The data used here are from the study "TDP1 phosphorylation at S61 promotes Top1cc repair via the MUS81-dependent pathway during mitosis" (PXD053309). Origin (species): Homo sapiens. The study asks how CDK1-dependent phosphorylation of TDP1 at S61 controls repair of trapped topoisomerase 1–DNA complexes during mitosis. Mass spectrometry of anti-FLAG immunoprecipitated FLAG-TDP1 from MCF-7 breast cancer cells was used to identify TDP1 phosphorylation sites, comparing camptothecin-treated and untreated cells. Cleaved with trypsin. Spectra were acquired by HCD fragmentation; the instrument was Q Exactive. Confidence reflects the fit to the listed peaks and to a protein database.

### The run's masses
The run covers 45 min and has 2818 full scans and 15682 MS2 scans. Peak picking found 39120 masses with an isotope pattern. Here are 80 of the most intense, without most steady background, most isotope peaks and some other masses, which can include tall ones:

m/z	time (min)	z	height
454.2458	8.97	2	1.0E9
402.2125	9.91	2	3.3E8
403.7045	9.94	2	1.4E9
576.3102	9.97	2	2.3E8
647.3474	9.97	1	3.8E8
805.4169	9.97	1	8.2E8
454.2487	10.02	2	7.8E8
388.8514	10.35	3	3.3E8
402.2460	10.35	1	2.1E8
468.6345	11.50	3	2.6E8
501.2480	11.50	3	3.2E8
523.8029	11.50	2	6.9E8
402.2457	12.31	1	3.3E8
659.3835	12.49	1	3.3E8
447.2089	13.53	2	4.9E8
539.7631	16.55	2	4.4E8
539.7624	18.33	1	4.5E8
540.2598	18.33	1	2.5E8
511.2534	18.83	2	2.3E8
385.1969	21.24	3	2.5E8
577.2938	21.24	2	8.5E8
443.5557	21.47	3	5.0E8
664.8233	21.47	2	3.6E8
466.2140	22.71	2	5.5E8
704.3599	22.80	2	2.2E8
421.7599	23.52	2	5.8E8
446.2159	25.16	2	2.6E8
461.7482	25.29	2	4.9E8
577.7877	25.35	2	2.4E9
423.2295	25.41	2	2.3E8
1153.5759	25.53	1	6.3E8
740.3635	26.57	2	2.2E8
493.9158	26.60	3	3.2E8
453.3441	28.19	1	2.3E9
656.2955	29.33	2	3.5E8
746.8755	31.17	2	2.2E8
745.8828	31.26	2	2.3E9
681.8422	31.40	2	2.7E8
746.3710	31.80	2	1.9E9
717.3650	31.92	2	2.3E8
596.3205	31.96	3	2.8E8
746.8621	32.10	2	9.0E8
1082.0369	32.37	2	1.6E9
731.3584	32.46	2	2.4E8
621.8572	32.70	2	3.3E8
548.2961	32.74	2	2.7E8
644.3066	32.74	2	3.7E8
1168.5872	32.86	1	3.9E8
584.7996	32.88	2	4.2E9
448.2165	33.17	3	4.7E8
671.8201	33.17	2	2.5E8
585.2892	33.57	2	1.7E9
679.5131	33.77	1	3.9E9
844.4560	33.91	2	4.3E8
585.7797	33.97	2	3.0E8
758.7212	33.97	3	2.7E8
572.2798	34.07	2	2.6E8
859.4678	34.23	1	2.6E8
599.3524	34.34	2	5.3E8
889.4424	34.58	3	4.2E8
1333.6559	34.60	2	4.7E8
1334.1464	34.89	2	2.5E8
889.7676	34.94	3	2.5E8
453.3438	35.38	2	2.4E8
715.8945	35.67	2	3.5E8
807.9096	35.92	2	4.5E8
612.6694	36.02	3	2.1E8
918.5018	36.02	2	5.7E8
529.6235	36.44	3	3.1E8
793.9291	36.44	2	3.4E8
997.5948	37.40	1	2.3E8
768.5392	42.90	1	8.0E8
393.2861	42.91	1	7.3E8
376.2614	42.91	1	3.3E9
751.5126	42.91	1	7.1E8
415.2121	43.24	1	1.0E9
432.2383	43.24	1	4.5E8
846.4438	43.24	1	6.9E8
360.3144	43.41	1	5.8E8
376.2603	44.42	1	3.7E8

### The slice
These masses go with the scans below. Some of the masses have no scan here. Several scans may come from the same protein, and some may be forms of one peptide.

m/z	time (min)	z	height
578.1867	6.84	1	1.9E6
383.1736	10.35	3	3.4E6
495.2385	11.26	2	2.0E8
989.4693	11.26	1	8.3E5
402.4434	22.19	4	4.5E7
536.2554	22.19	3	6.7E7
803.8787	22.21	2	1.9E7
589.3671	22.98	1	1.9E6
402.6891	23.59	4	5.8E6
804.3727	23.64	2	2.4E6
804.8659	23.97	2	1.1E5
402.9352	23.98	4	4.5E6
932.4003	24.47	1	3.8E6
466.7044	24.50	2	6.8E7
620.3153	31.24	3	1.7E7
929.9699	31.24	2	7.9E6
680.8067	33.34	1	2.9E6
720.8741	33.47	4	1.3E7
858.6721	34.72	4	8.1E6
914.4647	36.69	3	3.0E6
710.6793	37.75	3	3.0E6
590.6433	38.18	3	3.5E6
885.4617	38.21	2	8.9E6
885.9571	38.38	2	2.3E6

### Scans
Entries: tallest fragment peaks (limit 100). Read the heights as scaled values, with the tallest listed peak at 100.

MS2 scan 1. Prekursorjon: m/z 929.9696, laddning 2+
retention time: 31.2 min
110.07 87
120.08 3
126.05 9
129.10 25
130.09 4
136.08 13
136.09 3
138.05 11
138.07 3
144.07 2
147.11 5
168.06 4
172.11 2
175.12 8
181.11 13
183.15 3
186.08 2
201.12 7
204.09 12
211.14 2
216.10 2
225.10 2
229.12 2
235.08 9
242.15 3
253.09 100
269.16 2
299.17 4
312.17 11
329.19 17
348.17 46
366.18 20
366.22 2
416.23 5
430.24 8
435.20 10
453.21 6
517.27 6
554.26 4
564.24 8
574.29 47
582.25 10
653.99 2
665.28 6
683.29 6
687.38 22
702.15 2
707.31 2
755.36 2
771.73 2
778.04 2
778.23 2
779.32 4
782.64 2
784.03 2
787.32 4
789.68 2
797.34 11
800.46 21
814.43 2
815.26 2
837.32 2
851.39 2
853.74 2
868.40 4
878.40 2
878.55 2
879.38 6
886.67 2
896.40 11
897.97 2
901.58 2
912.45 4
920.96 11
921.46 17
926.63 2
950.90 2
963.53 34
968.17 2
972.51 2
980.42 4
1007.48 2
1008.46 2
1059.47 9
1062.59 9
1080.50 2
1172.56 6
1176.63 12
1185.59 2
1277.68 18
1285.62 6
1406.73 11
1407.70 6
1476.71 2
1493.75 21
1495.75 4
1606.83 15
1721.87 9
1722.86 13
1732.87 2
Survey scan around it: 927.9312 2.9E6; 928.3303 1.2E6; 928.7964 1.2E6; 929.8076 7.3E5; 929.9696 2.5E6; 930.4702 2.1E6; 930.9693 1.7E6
Ranked matches:
1. HDLSETNVYLIGSTPGR (99%)
What each peak is:
110.07: imm. H
136.08: imm. Y
175.12: y1
201.12: internal LS
216.10: internal TN
225.10: a2
229.12: internal DL
235.08: b2-18
253.09: b2
312.17: y3-17
329.19: y3
348.17: b3-18
366.18: b3
430.24: y4
435.20: b4-18
453.21: b4
517.27: y5
554.26: a5
564.24: b5-18
574.29: y6
582.25: b5
665.28: b6-18
683.29: b6
687.38: y7
779.32: b7-18
797.34: b7
800.46: y8
878.40: b8-18
879.38: b8-17
896.40: b8
920.96: p-18^2
921.46: p-17^2
963.53: y9
1059.47: b9
1062.59: y10
1172.56: b10
1176.63: y11
1277.68: y12
1406.73: y13
1476.71: y14-17
1493.75: y14
1606.83: y15
1721.87: y16
1722.86: y16+i

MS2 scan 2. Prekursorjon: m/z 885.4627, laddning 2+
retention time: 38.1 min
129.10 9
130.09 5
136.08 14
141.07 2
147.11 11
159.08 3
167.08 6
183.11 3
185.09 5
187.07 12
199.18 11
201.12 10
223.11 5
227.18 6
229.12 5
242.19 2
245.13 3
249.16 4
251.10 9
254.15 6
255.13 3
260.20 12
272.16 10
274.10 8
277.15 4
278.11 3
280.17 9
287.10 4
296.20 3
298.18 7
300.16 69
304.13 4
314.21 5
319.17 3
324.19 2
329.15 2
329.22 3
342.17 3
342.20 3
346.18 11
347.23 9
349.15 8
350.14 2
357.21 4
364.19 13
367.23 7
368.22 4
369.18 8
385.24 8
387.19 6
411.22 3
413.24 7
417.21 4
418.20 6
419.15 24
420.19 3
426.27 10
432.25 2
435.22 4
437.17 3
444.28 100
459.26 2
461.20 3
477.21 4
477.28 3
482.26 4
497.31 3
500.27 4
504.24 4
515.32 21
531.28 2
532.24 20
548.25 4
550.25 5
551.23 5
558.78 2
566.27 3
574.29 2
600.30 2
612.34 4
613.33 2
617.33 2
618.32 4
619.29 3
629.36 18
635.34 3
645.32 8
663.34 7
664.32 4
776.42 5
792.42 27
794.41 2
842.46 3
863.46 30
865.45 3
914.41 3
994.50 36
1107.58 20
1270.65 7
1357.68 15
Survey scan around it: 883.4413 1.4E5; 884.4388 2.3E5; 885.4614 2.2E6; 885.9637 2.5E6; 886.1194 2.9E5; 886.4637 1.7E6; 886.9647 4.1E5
Ranked matches:
1. ADLISYLMAYNAPSLK (99%)
What each peak is:
129.10: y1-18
130.09: y1-17
136.08: imm. Y
147.11: y1
159.08: a2
167.08: internal PS-18
183.11: internal IS-18
185.09: internal PS
187.07: b2
199.18: internal LI-28
201.12: internal IS
223.11: internal SY-28
227.18: internal LI
229.12: internal DL
242.19: y2-18
245.13: internal LM
249.16: internal YL-28
251.10: internal SY
260.20: y2
272.16: a3
277.15: internal YL
278.11: internal YN
280.17: internal PSL-18
296.20: internal LIS-18
298.18: internal PSL
300.16: b3
314.21: internal LIS
329.22: y3-18
342.20: internal DLI
346.18: internal ISY-18
347.23: y3
349.15: internal AYN
364.19: internal ISY
385.24: a4
413.24: b4
420.19: internal AYNA
426.27: y4-18
444.28: y4
482.26: b5-18
497.31: y5-18
500.27: b5
515.32: y5
612.34: y6-17
629.36: y6
645.32: b6-18
776.42: b7
792.42: y7
863.46: y8
994.50: y9
1107.58: y10
1270.65: y11
1357.68: y12

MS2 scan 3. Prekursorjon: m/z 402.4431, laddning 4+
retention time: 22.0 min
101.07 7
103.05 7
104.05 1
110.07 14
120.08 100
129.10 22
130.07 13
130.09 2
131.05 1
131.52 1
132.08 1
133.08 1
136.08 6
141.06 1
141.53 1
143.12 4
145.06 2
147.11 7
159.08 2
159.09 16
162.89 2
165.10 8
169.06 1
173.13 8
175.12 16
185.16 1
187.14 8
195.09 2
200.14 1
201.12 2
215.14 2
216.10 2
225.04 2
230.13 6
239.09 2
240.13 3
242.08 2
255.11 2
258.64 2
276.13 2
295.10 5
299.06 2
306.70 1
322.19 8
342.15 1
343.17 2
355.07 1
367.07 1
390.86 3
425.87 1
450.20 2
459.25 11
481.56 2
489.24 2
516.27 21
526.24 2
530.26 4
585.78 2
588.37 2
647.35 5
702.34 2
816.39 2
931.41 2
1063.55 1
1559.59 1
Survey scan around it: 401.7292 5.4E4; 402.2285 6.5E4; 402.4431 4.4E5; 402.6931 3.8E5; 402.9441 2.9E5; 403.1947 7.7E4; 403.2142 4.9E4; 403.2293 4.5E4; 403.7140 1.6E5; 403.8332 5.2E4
Ranked matches:
1. FQGSQKDNWGHFR (99%)
What each peak is:
101.07: imm. Q
110.07: imm. H
120.08: imm. F
145.06: internal GS
159.09: imm. W
175.12: y1
195.09: internal GH
216.10: internal SQ
230.13: y3^2
258.64: y4^2
276.13: b2
322.19: y2
343.17: y5-17^2
459.25: y3
516.27: y4
530.26: y8^2
585.78: y9-17^2
702.34: y5
816.39: y6
931.41: y7

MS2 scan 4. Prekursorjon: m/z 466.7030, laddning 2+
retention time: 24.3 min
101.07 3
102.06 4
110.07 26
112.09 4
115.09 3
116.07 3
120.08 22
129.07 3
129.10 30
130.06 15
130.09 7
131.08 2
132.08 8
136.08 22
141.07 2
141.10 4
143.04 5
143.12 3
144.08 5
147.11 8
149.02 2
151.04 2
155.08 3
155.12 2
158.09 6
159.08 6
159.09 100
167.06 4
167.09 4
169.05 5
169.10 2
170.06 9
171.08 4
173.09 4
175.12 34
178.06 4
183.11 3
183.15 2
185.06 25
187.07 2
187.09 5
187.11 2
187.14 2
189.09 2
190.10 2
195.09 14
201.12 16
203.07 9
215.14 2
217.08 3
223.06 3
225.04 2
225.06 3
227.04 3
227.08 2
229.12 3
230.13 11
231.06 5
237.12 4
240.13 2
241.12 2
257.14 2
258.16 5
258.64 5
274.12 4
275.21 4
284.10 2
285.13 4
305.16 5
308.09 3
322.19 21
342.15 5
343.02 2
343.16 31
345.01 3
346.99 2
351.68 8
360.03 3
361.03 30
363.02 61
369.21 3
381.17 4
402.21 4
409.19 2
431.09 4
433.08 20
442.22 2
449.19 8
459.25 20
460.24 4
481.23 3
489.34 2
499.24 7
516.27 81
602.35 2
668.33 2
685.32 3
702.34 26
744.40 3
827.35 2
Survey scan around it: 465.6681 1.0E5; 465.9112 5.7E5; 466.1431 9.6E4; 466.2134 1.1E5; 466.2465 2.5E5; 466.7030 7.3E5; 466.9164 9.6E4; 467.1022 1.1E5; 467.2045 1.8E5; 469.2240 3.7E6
Relative to scan 3, this peptide measures about 674.35 Da lighter. Shared peaks include scan 3's y1, y2, y3, y4, y4^2 and y5.
Ranked matches:
1. DN[Deamidated]WGHFR (99%)
What each peak is:
110.07: imm. H
112.09: imm. R-17
120.08: imm. F
158.09: y1-17
159.09: imm. W
167.09: internal GH-28
175.12: y1
195.09: internal GH
203.07: a2
231.06: b2
257.14: internal HF-28
258.64: y4^2
285.13: internal HF
305.16: y2-17
322.19: y2
342.15: internal GHF
343.16: y5-17^2
351.68: y5^2
381.17: internal WGH
409.19: y6^2
442.22: y3-17
459.25: y3
499.24: y4-17
516.27: y4
685.32: y5-17
702.34: y5

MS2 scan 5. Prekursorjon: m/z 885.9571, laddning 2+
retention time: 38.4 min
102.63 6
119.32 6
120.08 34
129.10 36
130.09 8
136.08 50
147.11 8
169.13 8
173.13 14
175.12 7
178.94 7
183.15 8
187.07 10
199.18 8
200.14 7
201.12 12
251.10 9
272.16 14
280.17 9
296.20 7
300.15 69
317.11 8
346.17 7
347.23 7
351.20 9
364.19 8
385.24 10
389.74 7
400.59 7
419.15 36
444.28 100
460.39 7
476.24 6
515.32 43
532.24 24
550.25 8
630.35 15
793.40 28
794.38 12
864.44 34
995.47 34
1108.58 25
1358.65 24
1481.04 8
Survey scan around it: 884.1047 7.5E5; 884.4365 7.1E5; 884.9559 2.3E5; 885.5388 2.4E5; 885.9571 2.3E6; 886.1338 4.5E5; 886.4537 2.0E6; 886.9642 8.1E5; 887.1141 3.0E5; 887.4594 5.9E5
Against scan 2, this peptide measures about 0.99 Da heavier. Shared peaks include that scan's b2, b3, y1, y3, y4 and y5. Shifted by that mass: that scan's y6 to 630.35, y7 to 793.40, y8 to 864.44, y9 to 995.47, y10 to 1108.58.
Ranked matches:
1. ADLISYLMAYN[Deamidated]APSLK (99%)
What each peak is:
129.10: y1-18
130.09: y1-17
136.08: imm. Y
147.11: y1
173.13: internal IS-28
187.07: b2
201.12: internal IS
251.10: internal SY
272.16: a3
300.15: b3
346.17: internal ISY-18
347.23: y3
364.19: internal ISY
444.28: y4
515.32: y5
630.35: y6
793.40: y7
864.44: y8
995.47: y9
1108.58: y10
1358.65: y12

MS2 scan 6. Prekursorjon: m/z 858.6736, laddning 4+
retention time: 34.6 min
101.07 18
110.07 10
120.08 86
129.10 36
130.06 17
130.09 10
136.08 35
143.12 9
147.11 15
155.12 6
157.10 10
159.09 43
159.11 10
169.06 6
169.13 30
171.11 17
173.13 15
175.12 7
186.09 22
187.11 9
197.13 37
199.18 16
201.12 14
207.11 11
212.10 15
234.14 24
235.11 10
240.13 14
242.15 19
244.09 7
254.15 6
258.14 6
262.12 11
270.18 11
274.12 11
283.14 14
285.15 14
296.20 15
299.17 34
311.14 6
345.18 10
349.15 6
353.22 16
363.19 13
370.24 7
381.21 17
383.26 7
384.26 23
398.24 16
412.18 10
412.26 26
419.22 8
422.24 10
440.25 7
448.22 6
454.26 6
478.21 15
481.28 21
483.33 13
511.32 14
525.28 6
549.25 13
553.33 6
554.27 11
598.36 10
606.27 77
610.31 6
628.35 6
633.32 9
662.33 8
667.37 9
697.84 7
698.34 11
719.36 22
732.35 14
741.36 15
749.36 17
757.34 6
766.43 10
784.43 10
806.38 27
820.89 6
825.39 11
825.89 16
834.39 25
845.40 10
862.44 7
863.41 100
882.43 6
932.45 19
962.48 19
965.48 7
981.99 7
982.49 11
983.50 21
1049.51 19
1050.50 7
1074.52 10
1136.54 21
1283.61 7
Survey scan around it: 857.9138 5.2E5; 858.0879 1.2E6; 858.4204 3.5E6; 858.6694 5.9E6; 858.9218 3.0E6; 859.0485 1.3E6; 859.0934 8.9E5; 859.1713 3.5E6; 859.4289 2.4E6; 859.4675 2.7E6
Ranked matches:
1. LLKDHASSMPNAESWPVVGQFSSVGSLGADESK selected as M+1 (99%)
What each peak is:
101.07: imm. Q
110.07: imm. H
120.08: imm. F
129.10: y1-18
130.09: y1-17
143.12: internal LG-28
147.11: y1
157.10: internal VG
159.09: imm. W
159.11: internal SV-28
169.13: b3-18^2
171.11: internal LG
173.13: internal SL-28
186.09: internal NA
187.11: internal SV
197.13: internal PV
199.18: a2
201.12: internal SL
207.11: internal FS-28
212.10: internal PN
234.14: y2
235.11: internal FS
240.13: internal GSL-18
242.15: internal LGA
244.09: internal GAD
258.14: internal GSL
274.12: internal SW
283.14: internal PNA
285.15: internal VGQ
296.20: internal PVV
345.18: y3-18
353.22: internal PVVG
363.19: y3
412.18: internal PNAE
478.21: y4
481.28: internal PVVGQ
549.25: y5
606.27: y6
628.35: internal PVVGQF
633.32: b12^2
697.84: b13^2
698.34: b13^2+i
719.36: y7
732.35: b14-18^2
741.36: b14^2
806.38: y8
825.39: b15-18^2
825.89: b15-18^2+i
834.39: b15^2
845.40: y9-18
863.41: y9
932.45: b17^2
962.48: y10
965.48: b9-18
981.99: b18^2
982.49: b18^2+i
983.50: b9
1049.51: y11
1074.52: b20^2
1136.54: y12
1283.61: y13

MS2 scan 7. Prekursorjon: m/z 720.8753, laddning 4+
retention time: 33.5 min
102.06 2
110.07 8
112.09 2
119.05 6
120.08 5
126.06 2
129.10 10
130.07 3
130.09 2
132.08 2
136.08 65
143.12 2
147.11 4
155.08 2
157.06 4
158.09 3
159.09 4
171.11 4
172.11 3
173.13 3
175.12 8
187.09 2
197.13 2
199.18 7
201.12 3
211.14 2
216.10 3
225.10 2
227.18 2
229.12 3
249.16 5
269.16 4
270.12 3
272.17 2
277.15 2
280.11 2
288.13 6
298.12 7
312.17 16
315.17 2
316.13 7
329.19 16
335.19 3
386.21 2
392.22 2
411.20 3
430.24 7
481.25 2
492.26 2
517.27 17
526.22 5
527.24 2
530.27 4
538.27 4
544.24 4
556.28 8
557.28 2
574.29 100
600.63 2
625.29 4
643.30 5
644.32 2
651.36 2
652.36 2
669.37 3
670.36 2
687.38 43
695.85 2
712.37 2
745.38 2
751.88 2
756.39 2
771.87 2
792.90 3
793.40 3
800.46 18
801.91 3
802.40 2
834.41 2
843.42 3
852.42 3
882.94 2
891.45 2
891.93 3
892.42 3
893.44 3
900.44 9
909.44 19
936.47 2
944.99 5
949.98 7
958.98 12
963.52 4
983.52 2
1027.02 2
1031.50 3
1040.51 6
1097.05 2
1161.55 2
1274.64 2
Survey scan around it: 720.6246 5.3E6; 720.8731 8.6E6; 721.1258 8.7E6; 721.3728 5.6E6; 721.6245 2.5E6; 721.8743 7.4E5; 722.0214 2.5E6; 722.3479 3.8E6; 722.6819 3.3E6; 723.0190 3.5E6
Ranked matches:
1. EWIDVIHKHDLSETNVYLIGSTPGR selected as M+1 (99%)
What each peak is:
102.06: a1
110.07: imm. H
112.09: imm. R-17
136.08: imm. Y
143.12: internal IG-28
155.08: internal PG
158.09: y1-17
159.09: imm. W
171.11: internal IG
173.13: internal LS-28
175.12: y1
199.18: internal LI-28
201.12: internal LS
216.10: internal TN
227.18: internal LI
229.12: internal ID
249.16: internal YL-28
277.15: internal YL
288.13: a2
298.12: b2-18
312.17: y3-17
315.17: internal TNV
316.13: b2
329.19: y3
335.19: y7-18^2
411.20: b3-18
430.24: y4
517.27: y5
526.22: b4-18
544.24: b4
556.28: y6-18
574.29: y6
625.29: b5-18
643.30: b5
669.37: y7-18
670.36: y7-17
687.38: y7
756.39: b6
792.90: b13-18^2
793.40: b13-18^2+i
800.46: y8
843.42: b14-18^2
852.42: b14^2
893.44: b7
900.44: b15-18^2
909.44: b15^2
949.98: b16-18^2
958.98: b16^2
963.52: y9
1031.50: b17-18^2
1040.51: b17^2
1097.05: b18^2

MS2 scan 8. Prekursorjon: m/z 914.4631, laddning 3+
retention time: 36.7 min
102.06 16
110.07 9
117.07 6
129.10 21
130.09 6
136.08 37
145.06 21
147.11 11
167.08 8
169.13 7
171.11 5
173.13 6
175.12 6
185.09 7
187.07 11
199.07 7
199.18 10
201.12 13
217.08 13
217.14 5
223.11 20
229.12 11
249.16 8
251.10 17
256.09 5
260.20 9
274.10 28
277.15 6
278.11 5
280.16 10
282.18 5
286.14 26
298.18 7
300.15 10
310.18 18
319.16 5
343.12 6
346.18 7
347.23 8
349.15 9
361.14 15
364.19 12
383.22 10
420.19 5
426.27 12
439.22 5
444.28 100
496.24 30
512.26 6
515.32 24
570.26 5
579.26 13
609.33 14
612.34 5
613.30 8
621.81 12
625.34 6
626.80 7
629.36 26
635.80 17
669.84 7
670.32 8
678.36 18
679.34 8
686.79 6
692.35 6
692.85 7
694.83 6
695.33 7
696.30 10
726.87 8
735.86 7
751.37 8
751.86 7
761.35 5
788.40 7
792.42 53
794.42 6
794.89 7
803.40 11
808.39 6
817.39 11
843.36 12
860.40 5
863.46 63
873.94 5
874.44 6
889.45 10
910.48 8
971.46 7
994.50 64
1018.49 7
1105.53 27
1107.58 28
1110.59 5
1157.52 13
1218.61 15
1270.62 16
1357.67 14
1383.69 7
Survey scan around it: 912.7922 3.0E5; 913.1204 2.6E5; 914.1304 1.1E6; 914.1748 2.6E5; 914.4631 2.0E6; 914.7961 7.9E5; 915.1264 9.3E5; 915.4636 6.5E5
Ranked matches:
1. SGESPTHFKADLISYLMAYNAPSLK selected as M+1 (99%)
What each peak is:
102.06: imm. E
110.07: imm. H
117.07: a2
129.10: y1-18
130.09: y1-17
136.08: imm. Y
145.06: b2
147.11: y1
167.08: internal SP-18
173.13: internal IS-28
185.09: internal SP
187.07: internal GE
199.07: internal ES-18
201.12: internal IS
217.08: internal ES
223.11: internal SY-28
229.12: internal DL
249.16: y5-18^2
251.10: internal SY
256.09: b3-18
260.20: y2
274.10: b3
277.15: internal YL
278.11: internal YN
280.16: internal PSL-18
286.14: internal SPT
298.18: internal PSL
300.15: internal ADL
343.12: b4-18
346.18: internal ISY-18
347.23: y3
349.15: internal AYN
361.14: b4
364.19: internal ISY
420.19: internal AYNA
426.27: y4-18
444.28: y4
515.32: y5
570.26: b11-18^2
579.26: b11^2
626.80: b12-18^2
629.36: y6
635.80: b12^2
679.34: y12^2
692.35: b13^2
696.30: b7
726.87: b14-18^2
735.86: b14^2
792.42: y7
808.39: b15-18^2
817.39: b15^2
843.36: b8
863.46: y8
873.94: b16^2
874.44: b16^2+i
971.46: b9
994.50: y9
1107.58: y10
1157.52: b11
1270.62: b12
1357.67: y12
1383.69: b13

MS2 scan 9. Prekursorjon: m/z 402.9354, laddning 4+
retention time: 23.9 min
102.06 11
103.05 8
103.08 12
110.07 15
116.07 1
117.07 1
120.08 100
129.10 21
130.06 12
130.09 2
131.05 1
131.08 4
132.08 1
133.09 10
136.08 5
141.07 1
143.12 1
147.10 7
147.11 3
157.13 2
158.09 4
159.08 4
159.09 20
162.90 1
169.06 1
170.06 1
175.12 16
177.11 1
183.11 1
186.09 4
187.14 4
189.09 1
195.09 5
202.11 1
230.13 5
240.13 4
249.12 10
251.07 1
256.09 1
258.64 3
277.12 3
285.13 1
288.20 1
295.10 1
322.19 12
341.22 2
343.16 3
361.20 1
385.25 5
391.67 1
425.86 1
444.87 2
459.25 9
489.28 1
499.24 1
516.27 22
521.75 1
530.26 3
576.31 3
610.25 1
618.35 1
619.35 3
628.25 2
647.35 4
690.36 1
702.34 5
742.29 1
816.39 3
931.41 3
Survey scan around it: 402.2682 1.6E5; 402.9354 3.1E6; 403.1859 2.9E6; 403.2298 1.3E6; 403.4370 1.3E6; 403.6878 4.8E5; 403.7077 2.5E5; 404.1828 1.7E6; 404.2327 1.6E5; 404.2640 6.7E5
Compared with scan 3, this peptide measures about 1.97 Da heavier. Shared peaks include scan 3's y3, y3^2, y4, y4^2, y5, y6, y7 and y8^2.
Ranked matches:
1. FQ[Deamidated]GSQ[Deamidated]KDNWGHFR (80%)
2. FQ[Deamidated]GSQKDNWGHFR selected as M+1 (15%)
Deamidation and a 13C precursor both add about 1 Da.
What each peak is for the first candidate:
110.07: imm. H
120.08: imm. F
158.09: y1-17
159.09: imm. W
175.12: y1
195.09: internal GH
230.13: y3^2
249.12: a2
258.64: y4^2
277.12: b2
285.13: internal HF
322.19: y2
343.16: y5-17^2
425.86: y10^3
444.87: y11^3
459.25: y3
499.24: y4-17
516.27: y4
521.75: y8-17^2
530.26: y8^2
702.34: y5
816.39: y6
931.41: y7

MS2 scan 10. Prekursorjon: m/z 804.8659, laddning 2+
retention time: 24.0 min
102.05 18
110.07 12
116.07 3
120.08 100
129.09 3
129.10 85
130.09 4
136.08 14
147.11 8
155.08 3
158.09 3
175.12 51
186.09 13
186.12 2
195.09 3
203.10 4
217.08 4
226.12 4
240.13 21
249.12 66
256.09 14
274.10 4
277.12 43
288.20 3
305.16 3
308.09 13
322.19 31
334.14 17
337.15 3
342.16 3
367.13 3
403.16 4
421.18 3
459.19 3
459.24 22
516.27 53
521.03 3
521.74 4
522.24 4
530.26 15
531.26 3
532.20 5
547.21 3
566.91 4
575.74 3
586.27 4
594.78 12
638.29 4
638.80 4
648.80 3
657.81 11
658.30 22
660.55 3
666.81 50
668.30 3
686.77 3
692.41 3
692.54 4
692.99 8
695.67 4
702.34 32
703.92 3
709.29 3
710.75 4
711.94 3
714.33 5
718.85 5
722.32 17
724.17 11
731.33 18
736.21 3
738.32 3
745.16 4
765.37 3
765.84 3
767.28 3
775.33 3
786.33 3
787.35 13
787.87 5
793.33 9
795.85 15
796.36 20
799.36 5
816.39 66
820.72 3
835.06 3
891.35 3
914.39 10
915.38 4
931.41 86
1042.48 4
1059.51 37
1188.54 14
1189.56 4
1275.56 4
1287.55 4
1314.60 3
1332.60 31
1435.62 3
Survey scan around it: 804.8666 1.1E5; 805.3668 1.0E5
Compared with scan 3, the neutral mass is about 1.97 Da heavier. The peaks in common include that scan's y1, y2, y3, y4, y5, y6, y7 and y8^2.
Ranked matches:
1. FQ[Deamidated]GSQ[Deamidated]KDNWGHFR (99%)
What each peak is:
110.07: imm. H
120.08: imm. F
158.09: y1-17
175.12: y1
195.09: internal GH
217.08: internal SQ[Deamidated]
249.12: a2
256.09: internal Q[Deamidated]GS-18
274.10: internal Q[Deamidated]GS
277.12: b2
305.16: y2-17
322.19: y2
334.14: b3
403.16: b4-18
421.18: b4
459.24: y3
516.27: y4
521.74: y8-17^2
530.26: y8^2
532.20: b5-18
575.74: b10^2
586.27: y9-17^2
594.78: y9^2
638.29: y10^2
638.80: y10^2+i
657.81: y11-18^2
658.30: y11-17^2
666.81: y11^2
702.34: y5
709.29: b12-17^2
722.32: y12-18^2
731.33: y12^2
775.33: b7-18
793.33: b7
795.85: p-18^2
799.36: y6-17
816.39: y6
914.39: y7-17
931.41: y7
1042.48: y8-17
1059.51: y8
1188.54: y9
1314.60: y11-18
1332.60: y11

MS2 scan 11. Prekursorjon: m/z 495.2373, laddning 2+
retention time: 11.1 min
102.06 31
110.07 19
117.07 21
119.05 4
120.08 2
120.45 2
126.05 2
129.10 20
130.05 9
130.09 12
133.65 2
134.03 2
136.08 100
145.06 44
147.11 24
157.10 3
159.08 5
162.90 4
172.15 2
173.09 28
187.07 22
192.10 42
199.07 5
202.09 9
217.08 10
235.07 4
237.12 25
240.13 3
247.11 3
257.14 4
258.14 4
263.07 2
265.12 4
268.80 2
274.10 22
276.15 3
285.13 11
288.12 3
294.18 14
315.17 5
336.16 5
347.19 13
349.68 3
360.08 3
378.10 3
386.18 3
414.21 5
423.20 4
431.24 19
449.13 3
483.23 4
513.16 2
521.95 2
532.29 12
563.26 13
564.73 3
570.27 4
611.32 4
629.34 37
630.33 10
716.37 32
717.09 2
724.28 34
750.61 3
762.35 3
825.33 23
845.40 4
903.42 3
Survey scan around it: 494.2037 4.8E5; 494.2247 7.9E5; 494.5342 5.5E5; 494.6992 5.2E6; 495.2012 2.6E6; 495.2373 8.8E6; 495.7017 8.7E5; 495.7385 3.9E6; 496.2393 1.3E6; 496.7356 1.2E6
Ranked matches:
1. SGESPTHFK (99%)
What each peak is:
102.06: imm. E
110.07: imm. H
117.07: a2
120.08: imm. F
129.10: y1-18
130.09: y1-17
145.06: b2
147.11: y1
274.10: b3
294.18: y2
315.17: y5^2
336.16: internal PTH
349.68: y6-18^2
423.20: internal SPTH
431.24: y3
483.23: internal PTHF
532.29: y4
611.32: y5-18
629.34: y5
716.37: y6

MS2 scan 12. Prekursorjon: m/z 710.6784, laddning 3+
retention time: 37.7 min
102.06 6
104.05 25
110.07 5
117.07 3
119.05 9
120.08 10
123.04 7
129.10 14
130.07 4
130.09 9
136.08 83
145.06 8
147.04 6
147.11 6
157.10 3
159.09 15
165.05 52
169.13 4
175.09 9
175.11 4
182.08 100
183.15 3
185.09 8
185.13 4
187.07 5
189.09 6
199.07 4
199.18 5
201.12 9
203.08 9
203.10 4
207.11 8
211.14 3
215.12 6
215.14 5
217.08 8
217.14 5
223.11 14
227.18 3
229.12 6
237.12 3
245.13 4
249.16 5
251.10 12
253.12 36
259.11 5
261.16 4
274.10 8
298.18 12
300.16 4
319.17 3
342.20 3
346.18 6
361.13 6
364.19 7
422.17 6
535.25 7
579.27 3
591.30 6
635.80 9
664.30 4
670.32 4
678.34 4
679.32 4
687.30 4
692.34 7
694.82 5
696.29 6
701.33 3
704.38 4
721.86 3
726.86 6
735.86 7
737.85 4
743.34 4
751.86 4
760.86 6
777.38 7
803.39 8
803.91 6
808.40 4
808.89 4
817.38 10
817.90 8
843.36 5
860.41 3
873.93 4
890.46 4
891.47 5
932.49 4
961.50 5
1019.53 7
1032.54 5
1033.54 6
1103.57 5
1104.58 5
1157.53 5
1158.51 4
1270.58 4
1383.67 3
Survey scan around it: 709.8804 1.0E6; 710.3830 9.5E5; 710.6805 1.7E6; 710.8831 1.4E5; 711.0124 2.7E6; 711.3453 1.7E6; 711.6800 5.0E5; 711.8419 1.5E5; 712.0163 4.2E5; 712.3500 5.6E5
Ranked matches:
1. SGESPTHFKADLISYLMAY (99%)
What each peak is:
102.06: imm. E
104.05: imm. M
110.07: imm. H
117.07: a2
120.08: imm. F
136.08: imm. Y
145.06: b2
157.10: internal SP-28
175.09: internal MA-28
182.08: y1
185.09: internal SP
187.07: internal GE
189.09: internal ES-28
199.07: internal ES-18
199.18: internal LI-28
201.12: internal IS
203.08: internal MA
217.08: internal ES
217.14: internal LM-28
223.11: internal SY-28
227.18: internal LI
229.12: internal DL
245.13: internal LM
251.10: internal SY
253.12: y2
274.10: b3
300.16: internal ADL
342.20: internal DLI
346.18: internal ISY-18
361.13: b4
364.19: internal ISY
579.27: b11^2
635.80: b12^2
692.34: b13^2
696.29: b7
726.86: b14-18^2
735.86: b14^2
777.38: y13-18^2
808.40: b15-18^2
808.89: b15-17^2
817.38: b15^2
843.36: b8
860.41: y7
873.93: b16^2
1157.53: b11
1383.67: b13

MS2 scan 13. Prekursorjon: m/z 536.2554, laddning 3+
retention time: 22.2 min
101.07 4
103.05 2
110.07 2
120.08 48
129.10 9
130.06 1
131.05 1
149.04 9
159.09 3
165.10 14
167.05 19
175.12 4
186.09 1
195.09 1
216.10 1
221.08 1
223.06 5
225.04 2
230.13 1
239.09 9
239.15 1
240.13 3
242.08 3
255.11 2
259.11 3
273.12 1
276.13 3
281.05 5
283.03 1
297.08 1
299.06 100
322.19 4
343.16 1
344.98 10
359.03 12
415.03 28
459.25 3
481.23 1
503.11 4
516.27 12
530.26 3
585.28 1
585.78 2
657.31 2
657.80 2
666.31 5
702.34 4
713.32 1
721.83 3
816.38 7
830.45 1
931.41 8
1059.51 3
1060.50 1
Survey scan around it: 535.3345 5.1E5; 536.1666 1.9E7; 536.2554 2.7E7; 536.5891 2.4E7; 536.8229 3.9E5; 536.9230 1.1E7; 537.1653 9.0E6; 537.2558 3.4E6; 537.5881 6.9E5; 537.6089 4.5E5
Same neutral mass as scan 3, in a different charge state and at about the same time. Recurring here: scan 3's y2, y3, y3^2, y4, y5, y6, y7 and y8^2.
Ranked matches:
1. FQGSQKDNWGHFR (99%)
What each peak is:
101.07: imm. Q
110.07: imm. H
120.08: imm. F
159.09: imm. W
175.12: y1
230.13: y3^2
255.11: internal QGS-18
259.11: b2-17
273.12: internal QGS
276.13: b2
322.19: y2
343.16: y5-17^2
459.25: y3
516.27: y4
530.26: y8^2
585.28: y9-18^2
585.78: y9-17^2
657.31: y11-18^2
657.80: y11-17^2
666.31: y11^2
702.34: y5
721.83: y12-17^2
816.38: y6
931.41: y7
1059.51: y8

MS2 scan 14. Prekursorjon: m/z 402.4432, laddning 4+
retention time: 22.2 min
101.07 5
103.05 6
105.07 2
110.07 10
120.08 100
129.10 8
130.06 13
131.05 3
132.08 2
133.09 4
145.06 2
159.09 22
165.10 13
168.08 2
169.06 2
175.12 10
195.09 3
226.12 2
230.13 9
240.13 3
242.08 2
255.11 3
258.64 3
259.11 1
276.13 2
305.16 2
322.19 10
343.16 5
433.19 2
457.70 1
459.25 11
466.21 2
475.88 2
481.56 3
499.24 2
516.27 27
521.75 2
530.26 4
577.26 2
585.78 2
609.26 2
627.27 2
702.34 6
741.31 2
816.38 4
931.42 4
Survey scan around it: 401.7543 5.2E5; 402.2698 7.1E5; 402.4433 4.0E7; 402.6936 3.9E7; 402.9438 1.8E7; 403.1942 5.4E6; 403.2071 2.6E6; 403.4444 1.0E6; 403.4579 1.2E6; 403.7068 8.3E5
Same precursor as scan 3 and at about the same time. The peaks in common include that scan's y3, y3^2, y4, y4^2, y5, y6, y7 and y8^2.
Ranked matches:
1. FQGSQKDNWGHFR (99%)
What each peak is:
101.07: imm. Q
110.07: imm. H
120.08: imm. F
145.06: internal GS
159.09: imm. W
175.12: y1
195.09: internal GH
230.13: y3^2
258.64: y4^2
259.11: b2-17
276.13: b2
305.16: a3
322.19: y2
343.16: y5-17^2
457.70: y7-17^2
459.25: y3
466.21: y7^2
499.24: y4-17
516.27: y4
521.75: y8-17^2
530.26: y8^2
585.78: y9-17^2
702.34: y5
816.38: y6
931.42: y7

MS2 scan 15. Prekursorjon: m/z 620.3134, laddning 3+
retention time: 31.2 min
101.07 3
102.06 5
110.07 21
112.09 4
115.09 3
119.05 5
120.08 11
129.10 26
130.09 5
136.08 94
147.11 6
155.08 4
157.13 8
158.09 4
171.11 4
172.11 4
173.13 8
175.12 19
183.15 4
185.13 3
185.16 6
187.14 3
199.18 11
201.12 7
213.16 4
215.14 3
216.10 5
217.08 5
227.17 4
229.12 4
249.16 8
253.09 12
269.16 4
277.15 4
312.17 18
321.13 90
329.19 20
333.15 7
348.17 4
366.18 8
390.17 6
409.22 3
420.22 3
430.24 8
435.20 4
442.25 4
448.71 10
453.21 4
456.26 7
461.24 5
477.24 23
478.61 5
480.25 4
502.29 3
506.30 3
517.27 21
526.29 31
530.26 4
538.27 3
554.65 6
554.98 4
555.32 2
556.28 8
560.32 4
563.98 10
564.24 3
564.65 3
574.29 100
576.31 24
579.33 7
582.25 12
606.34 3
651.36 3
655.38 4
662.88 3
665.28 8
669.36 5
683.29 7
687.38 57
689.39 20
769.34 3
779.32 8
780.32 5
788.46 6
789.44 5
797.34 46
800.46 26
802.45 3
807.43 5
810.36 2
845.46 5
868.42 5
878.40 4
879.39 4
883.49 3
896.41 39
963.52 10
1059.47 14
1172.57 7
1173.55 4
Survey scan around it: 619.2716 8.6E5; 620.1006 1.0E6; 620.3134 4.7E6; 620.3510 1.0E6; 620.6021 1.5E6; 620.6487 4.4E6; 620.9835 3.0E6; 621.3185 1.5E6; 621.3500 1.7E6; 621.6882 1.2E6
Same neutral mass as scan 1, in a different charge state and at about the same time. The peaks in common include that scan's y1, y3, y4, y5, y6, y7, y8 and y9.
Ranked matches:
1. HDLSETNVYLIGSTPGR (99%)
What each peak is:
102.06: imm. E
110.07: imm. H
112.09: imm. R-17
136.08: imm. Y
155.08: internal PG
158.09: y1-17
171.11: internal IG
173.13: internal LS-28
175.12: y1
199.18: internal LI-28
201.12: internal LS
216.10: internal TN
217.08: internal SE
227.17: internal LI
229.12: internal DL
249.16: internal YL-28
253.09: b2
277.15: internal YL
312.17: y3-17
329.19: y3
333.15: b6-18^2
348.17: b3-18
366.18: b3
390.17: b7-18^2
430.24: y4
448.71: b8^2
453.21: b4
517.27: y5
556.28: y6-18
564.24: b5-18
574.29: y6
582.25: b5
665.28: b6-18
669.36: y7-18
683.29: b6
687.38: y7
769.34: a7
779.32: b7-18
780.32: b7-17
797.34: b7
800.46: y8
868.42: a8
878.40: b8-18
879.39: b8-17
896.41: b8
963.52: y9
1059.47: b9

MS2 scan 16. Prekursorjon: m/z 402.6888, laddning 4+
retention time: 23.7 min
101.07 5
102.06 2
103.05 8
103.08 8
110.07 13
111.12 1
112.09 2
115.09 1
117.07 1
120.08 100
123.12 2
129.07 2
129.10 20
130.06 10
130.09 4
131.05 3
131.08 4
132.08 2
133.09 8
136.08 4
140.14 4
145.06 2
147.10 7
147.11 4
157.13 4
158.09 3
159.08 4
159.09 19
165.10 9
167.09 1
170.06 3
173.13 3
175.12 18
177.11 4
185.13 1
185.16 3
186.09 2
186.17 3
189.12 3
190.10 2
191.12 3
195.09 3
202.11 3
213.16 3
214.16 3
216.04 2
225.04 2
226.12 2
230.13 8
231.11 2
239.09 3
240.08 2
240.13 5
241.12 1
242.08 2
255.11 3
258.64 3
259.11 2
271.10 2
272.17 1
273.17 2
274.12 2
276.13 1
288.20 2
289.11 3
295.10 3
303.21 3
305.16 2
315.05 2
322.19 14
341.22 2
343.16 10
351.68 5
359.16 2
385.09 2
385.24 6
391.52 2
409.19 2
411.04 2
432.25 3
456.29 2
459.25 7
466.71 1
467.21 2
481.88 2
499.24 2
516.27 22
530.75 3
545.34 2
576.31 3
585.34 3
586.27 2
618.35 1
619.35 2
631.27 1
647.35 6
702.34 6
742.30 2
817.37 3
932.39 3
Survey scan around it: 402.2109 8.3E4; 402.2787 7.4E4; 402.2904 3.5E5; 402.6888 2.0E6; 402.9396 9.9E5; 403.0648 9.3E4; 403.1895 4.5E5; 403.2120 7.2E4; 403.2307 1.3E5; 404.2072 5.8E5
Against scan 10, this peptide measures about 0.99 Da lighter. Shared peaks include that scan's y1, y2, y3, y4 and y5. Shifted by that mass: that scan's b2 to 276.13.
Ranked matches:
1. FQGSQKDN[Deamidated]WGHFR (99%)
What each peak is:
101.07: imm. Q
110.07: imm. H
112.09: imm. R-17
117.07: internal GS-28
120.08: imm. F
145.06: internal GS
158.09: y1-17
159.09: imm. W
167.09: internal GH-28
175.12: y1
195.09: internal GH
230.13: y3^2
258.64: y4^2
259.11: b2-17
276.13: b2
305.16: a3
322.19: y2
343.16: y5-17^2
351.68: y5^2
359.16: internal KDN[Deamidated]
409.19: y6^2
459.25: y3
466.71: y7^2
467.21: y7^2+i
499.24: y4-17
516.27: y4
530.75: y8^2
586.27: y9-17^2
702.34: y5
817.37: y6
932.39: y7

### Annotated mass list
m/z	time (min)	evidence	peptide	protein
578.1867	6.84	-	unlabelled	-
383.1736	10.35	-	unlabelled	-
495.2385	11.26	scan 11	SGESPTHFK	TDP1
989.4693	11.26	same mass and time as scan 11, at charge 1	SGESPTHFK	TDP1
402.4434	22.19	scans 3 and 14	FQGSQKDNWGHFR	TDP1
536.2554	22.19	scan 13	FQGSQKDNWGHFR	TDP1
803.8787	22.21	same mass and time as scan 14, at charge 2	FQGSQKDNWGHFR	TDP1
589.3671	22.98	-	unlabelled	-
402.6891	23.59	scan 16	FQGSQKDN[Deamidated]WGHFR	TDP1
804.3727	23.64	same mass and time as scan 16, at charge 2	FQGSQKDN[Deamidated]WGHFR	TDP1
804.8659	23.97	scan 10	FQ[Deamidated]GSQ[Deamidated]KDNWGHFR	TDP1
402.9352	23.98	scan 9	FQ[Deamidated]GSQ[Deamidated]KDNWGHFR (uncertain)	TDP1
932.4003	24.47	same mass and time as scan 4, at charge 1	DN[Deamidated]WGHFR	TDP1
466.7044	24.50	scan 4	DN[Deamidated]WGHFR	TDP1
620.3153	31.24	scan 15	HDLSETNVYLIGSTPGR	TDP1
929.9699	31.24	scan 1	HDLSETNVYLIGSTPGR	TDP1
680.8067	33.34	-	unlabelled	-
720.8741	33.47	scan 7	EWIDVIHKHDLSETNVYLIGSTPGR selected as M+1	TDP1
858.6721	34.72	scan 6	LLKDHASSMPNAESWPVVGQFSSVGSLGADESK selected as M+1	TDP1
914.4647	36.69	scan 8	SGESPTHFKADLISYLMAYNAPSLK selected as M+1	TDP1
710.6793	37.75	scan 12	SGESPTHFKADLISYLMAY	TDP1
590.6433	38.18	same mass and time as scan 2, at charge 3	ADLISYLMAYNAPSLK	TDP1
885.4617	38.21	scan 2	ADLISYLMAYNAPSLK	TDP1
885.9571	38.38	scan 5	ADLISYLMAYN[Deamidated]APSLK	TDP1

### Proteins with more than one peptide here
- Scans 1, 2, 3, 4, 5, 6, 7, 8, 9, 10, 11, 12, 13, 14, 15 and 16: 9 peptides of Tyrosyl-DNA phosphodiesterase 1 (TDP1, Q9NUW8). These scans cover residues 312-374 and 378-410 of its 608 residues.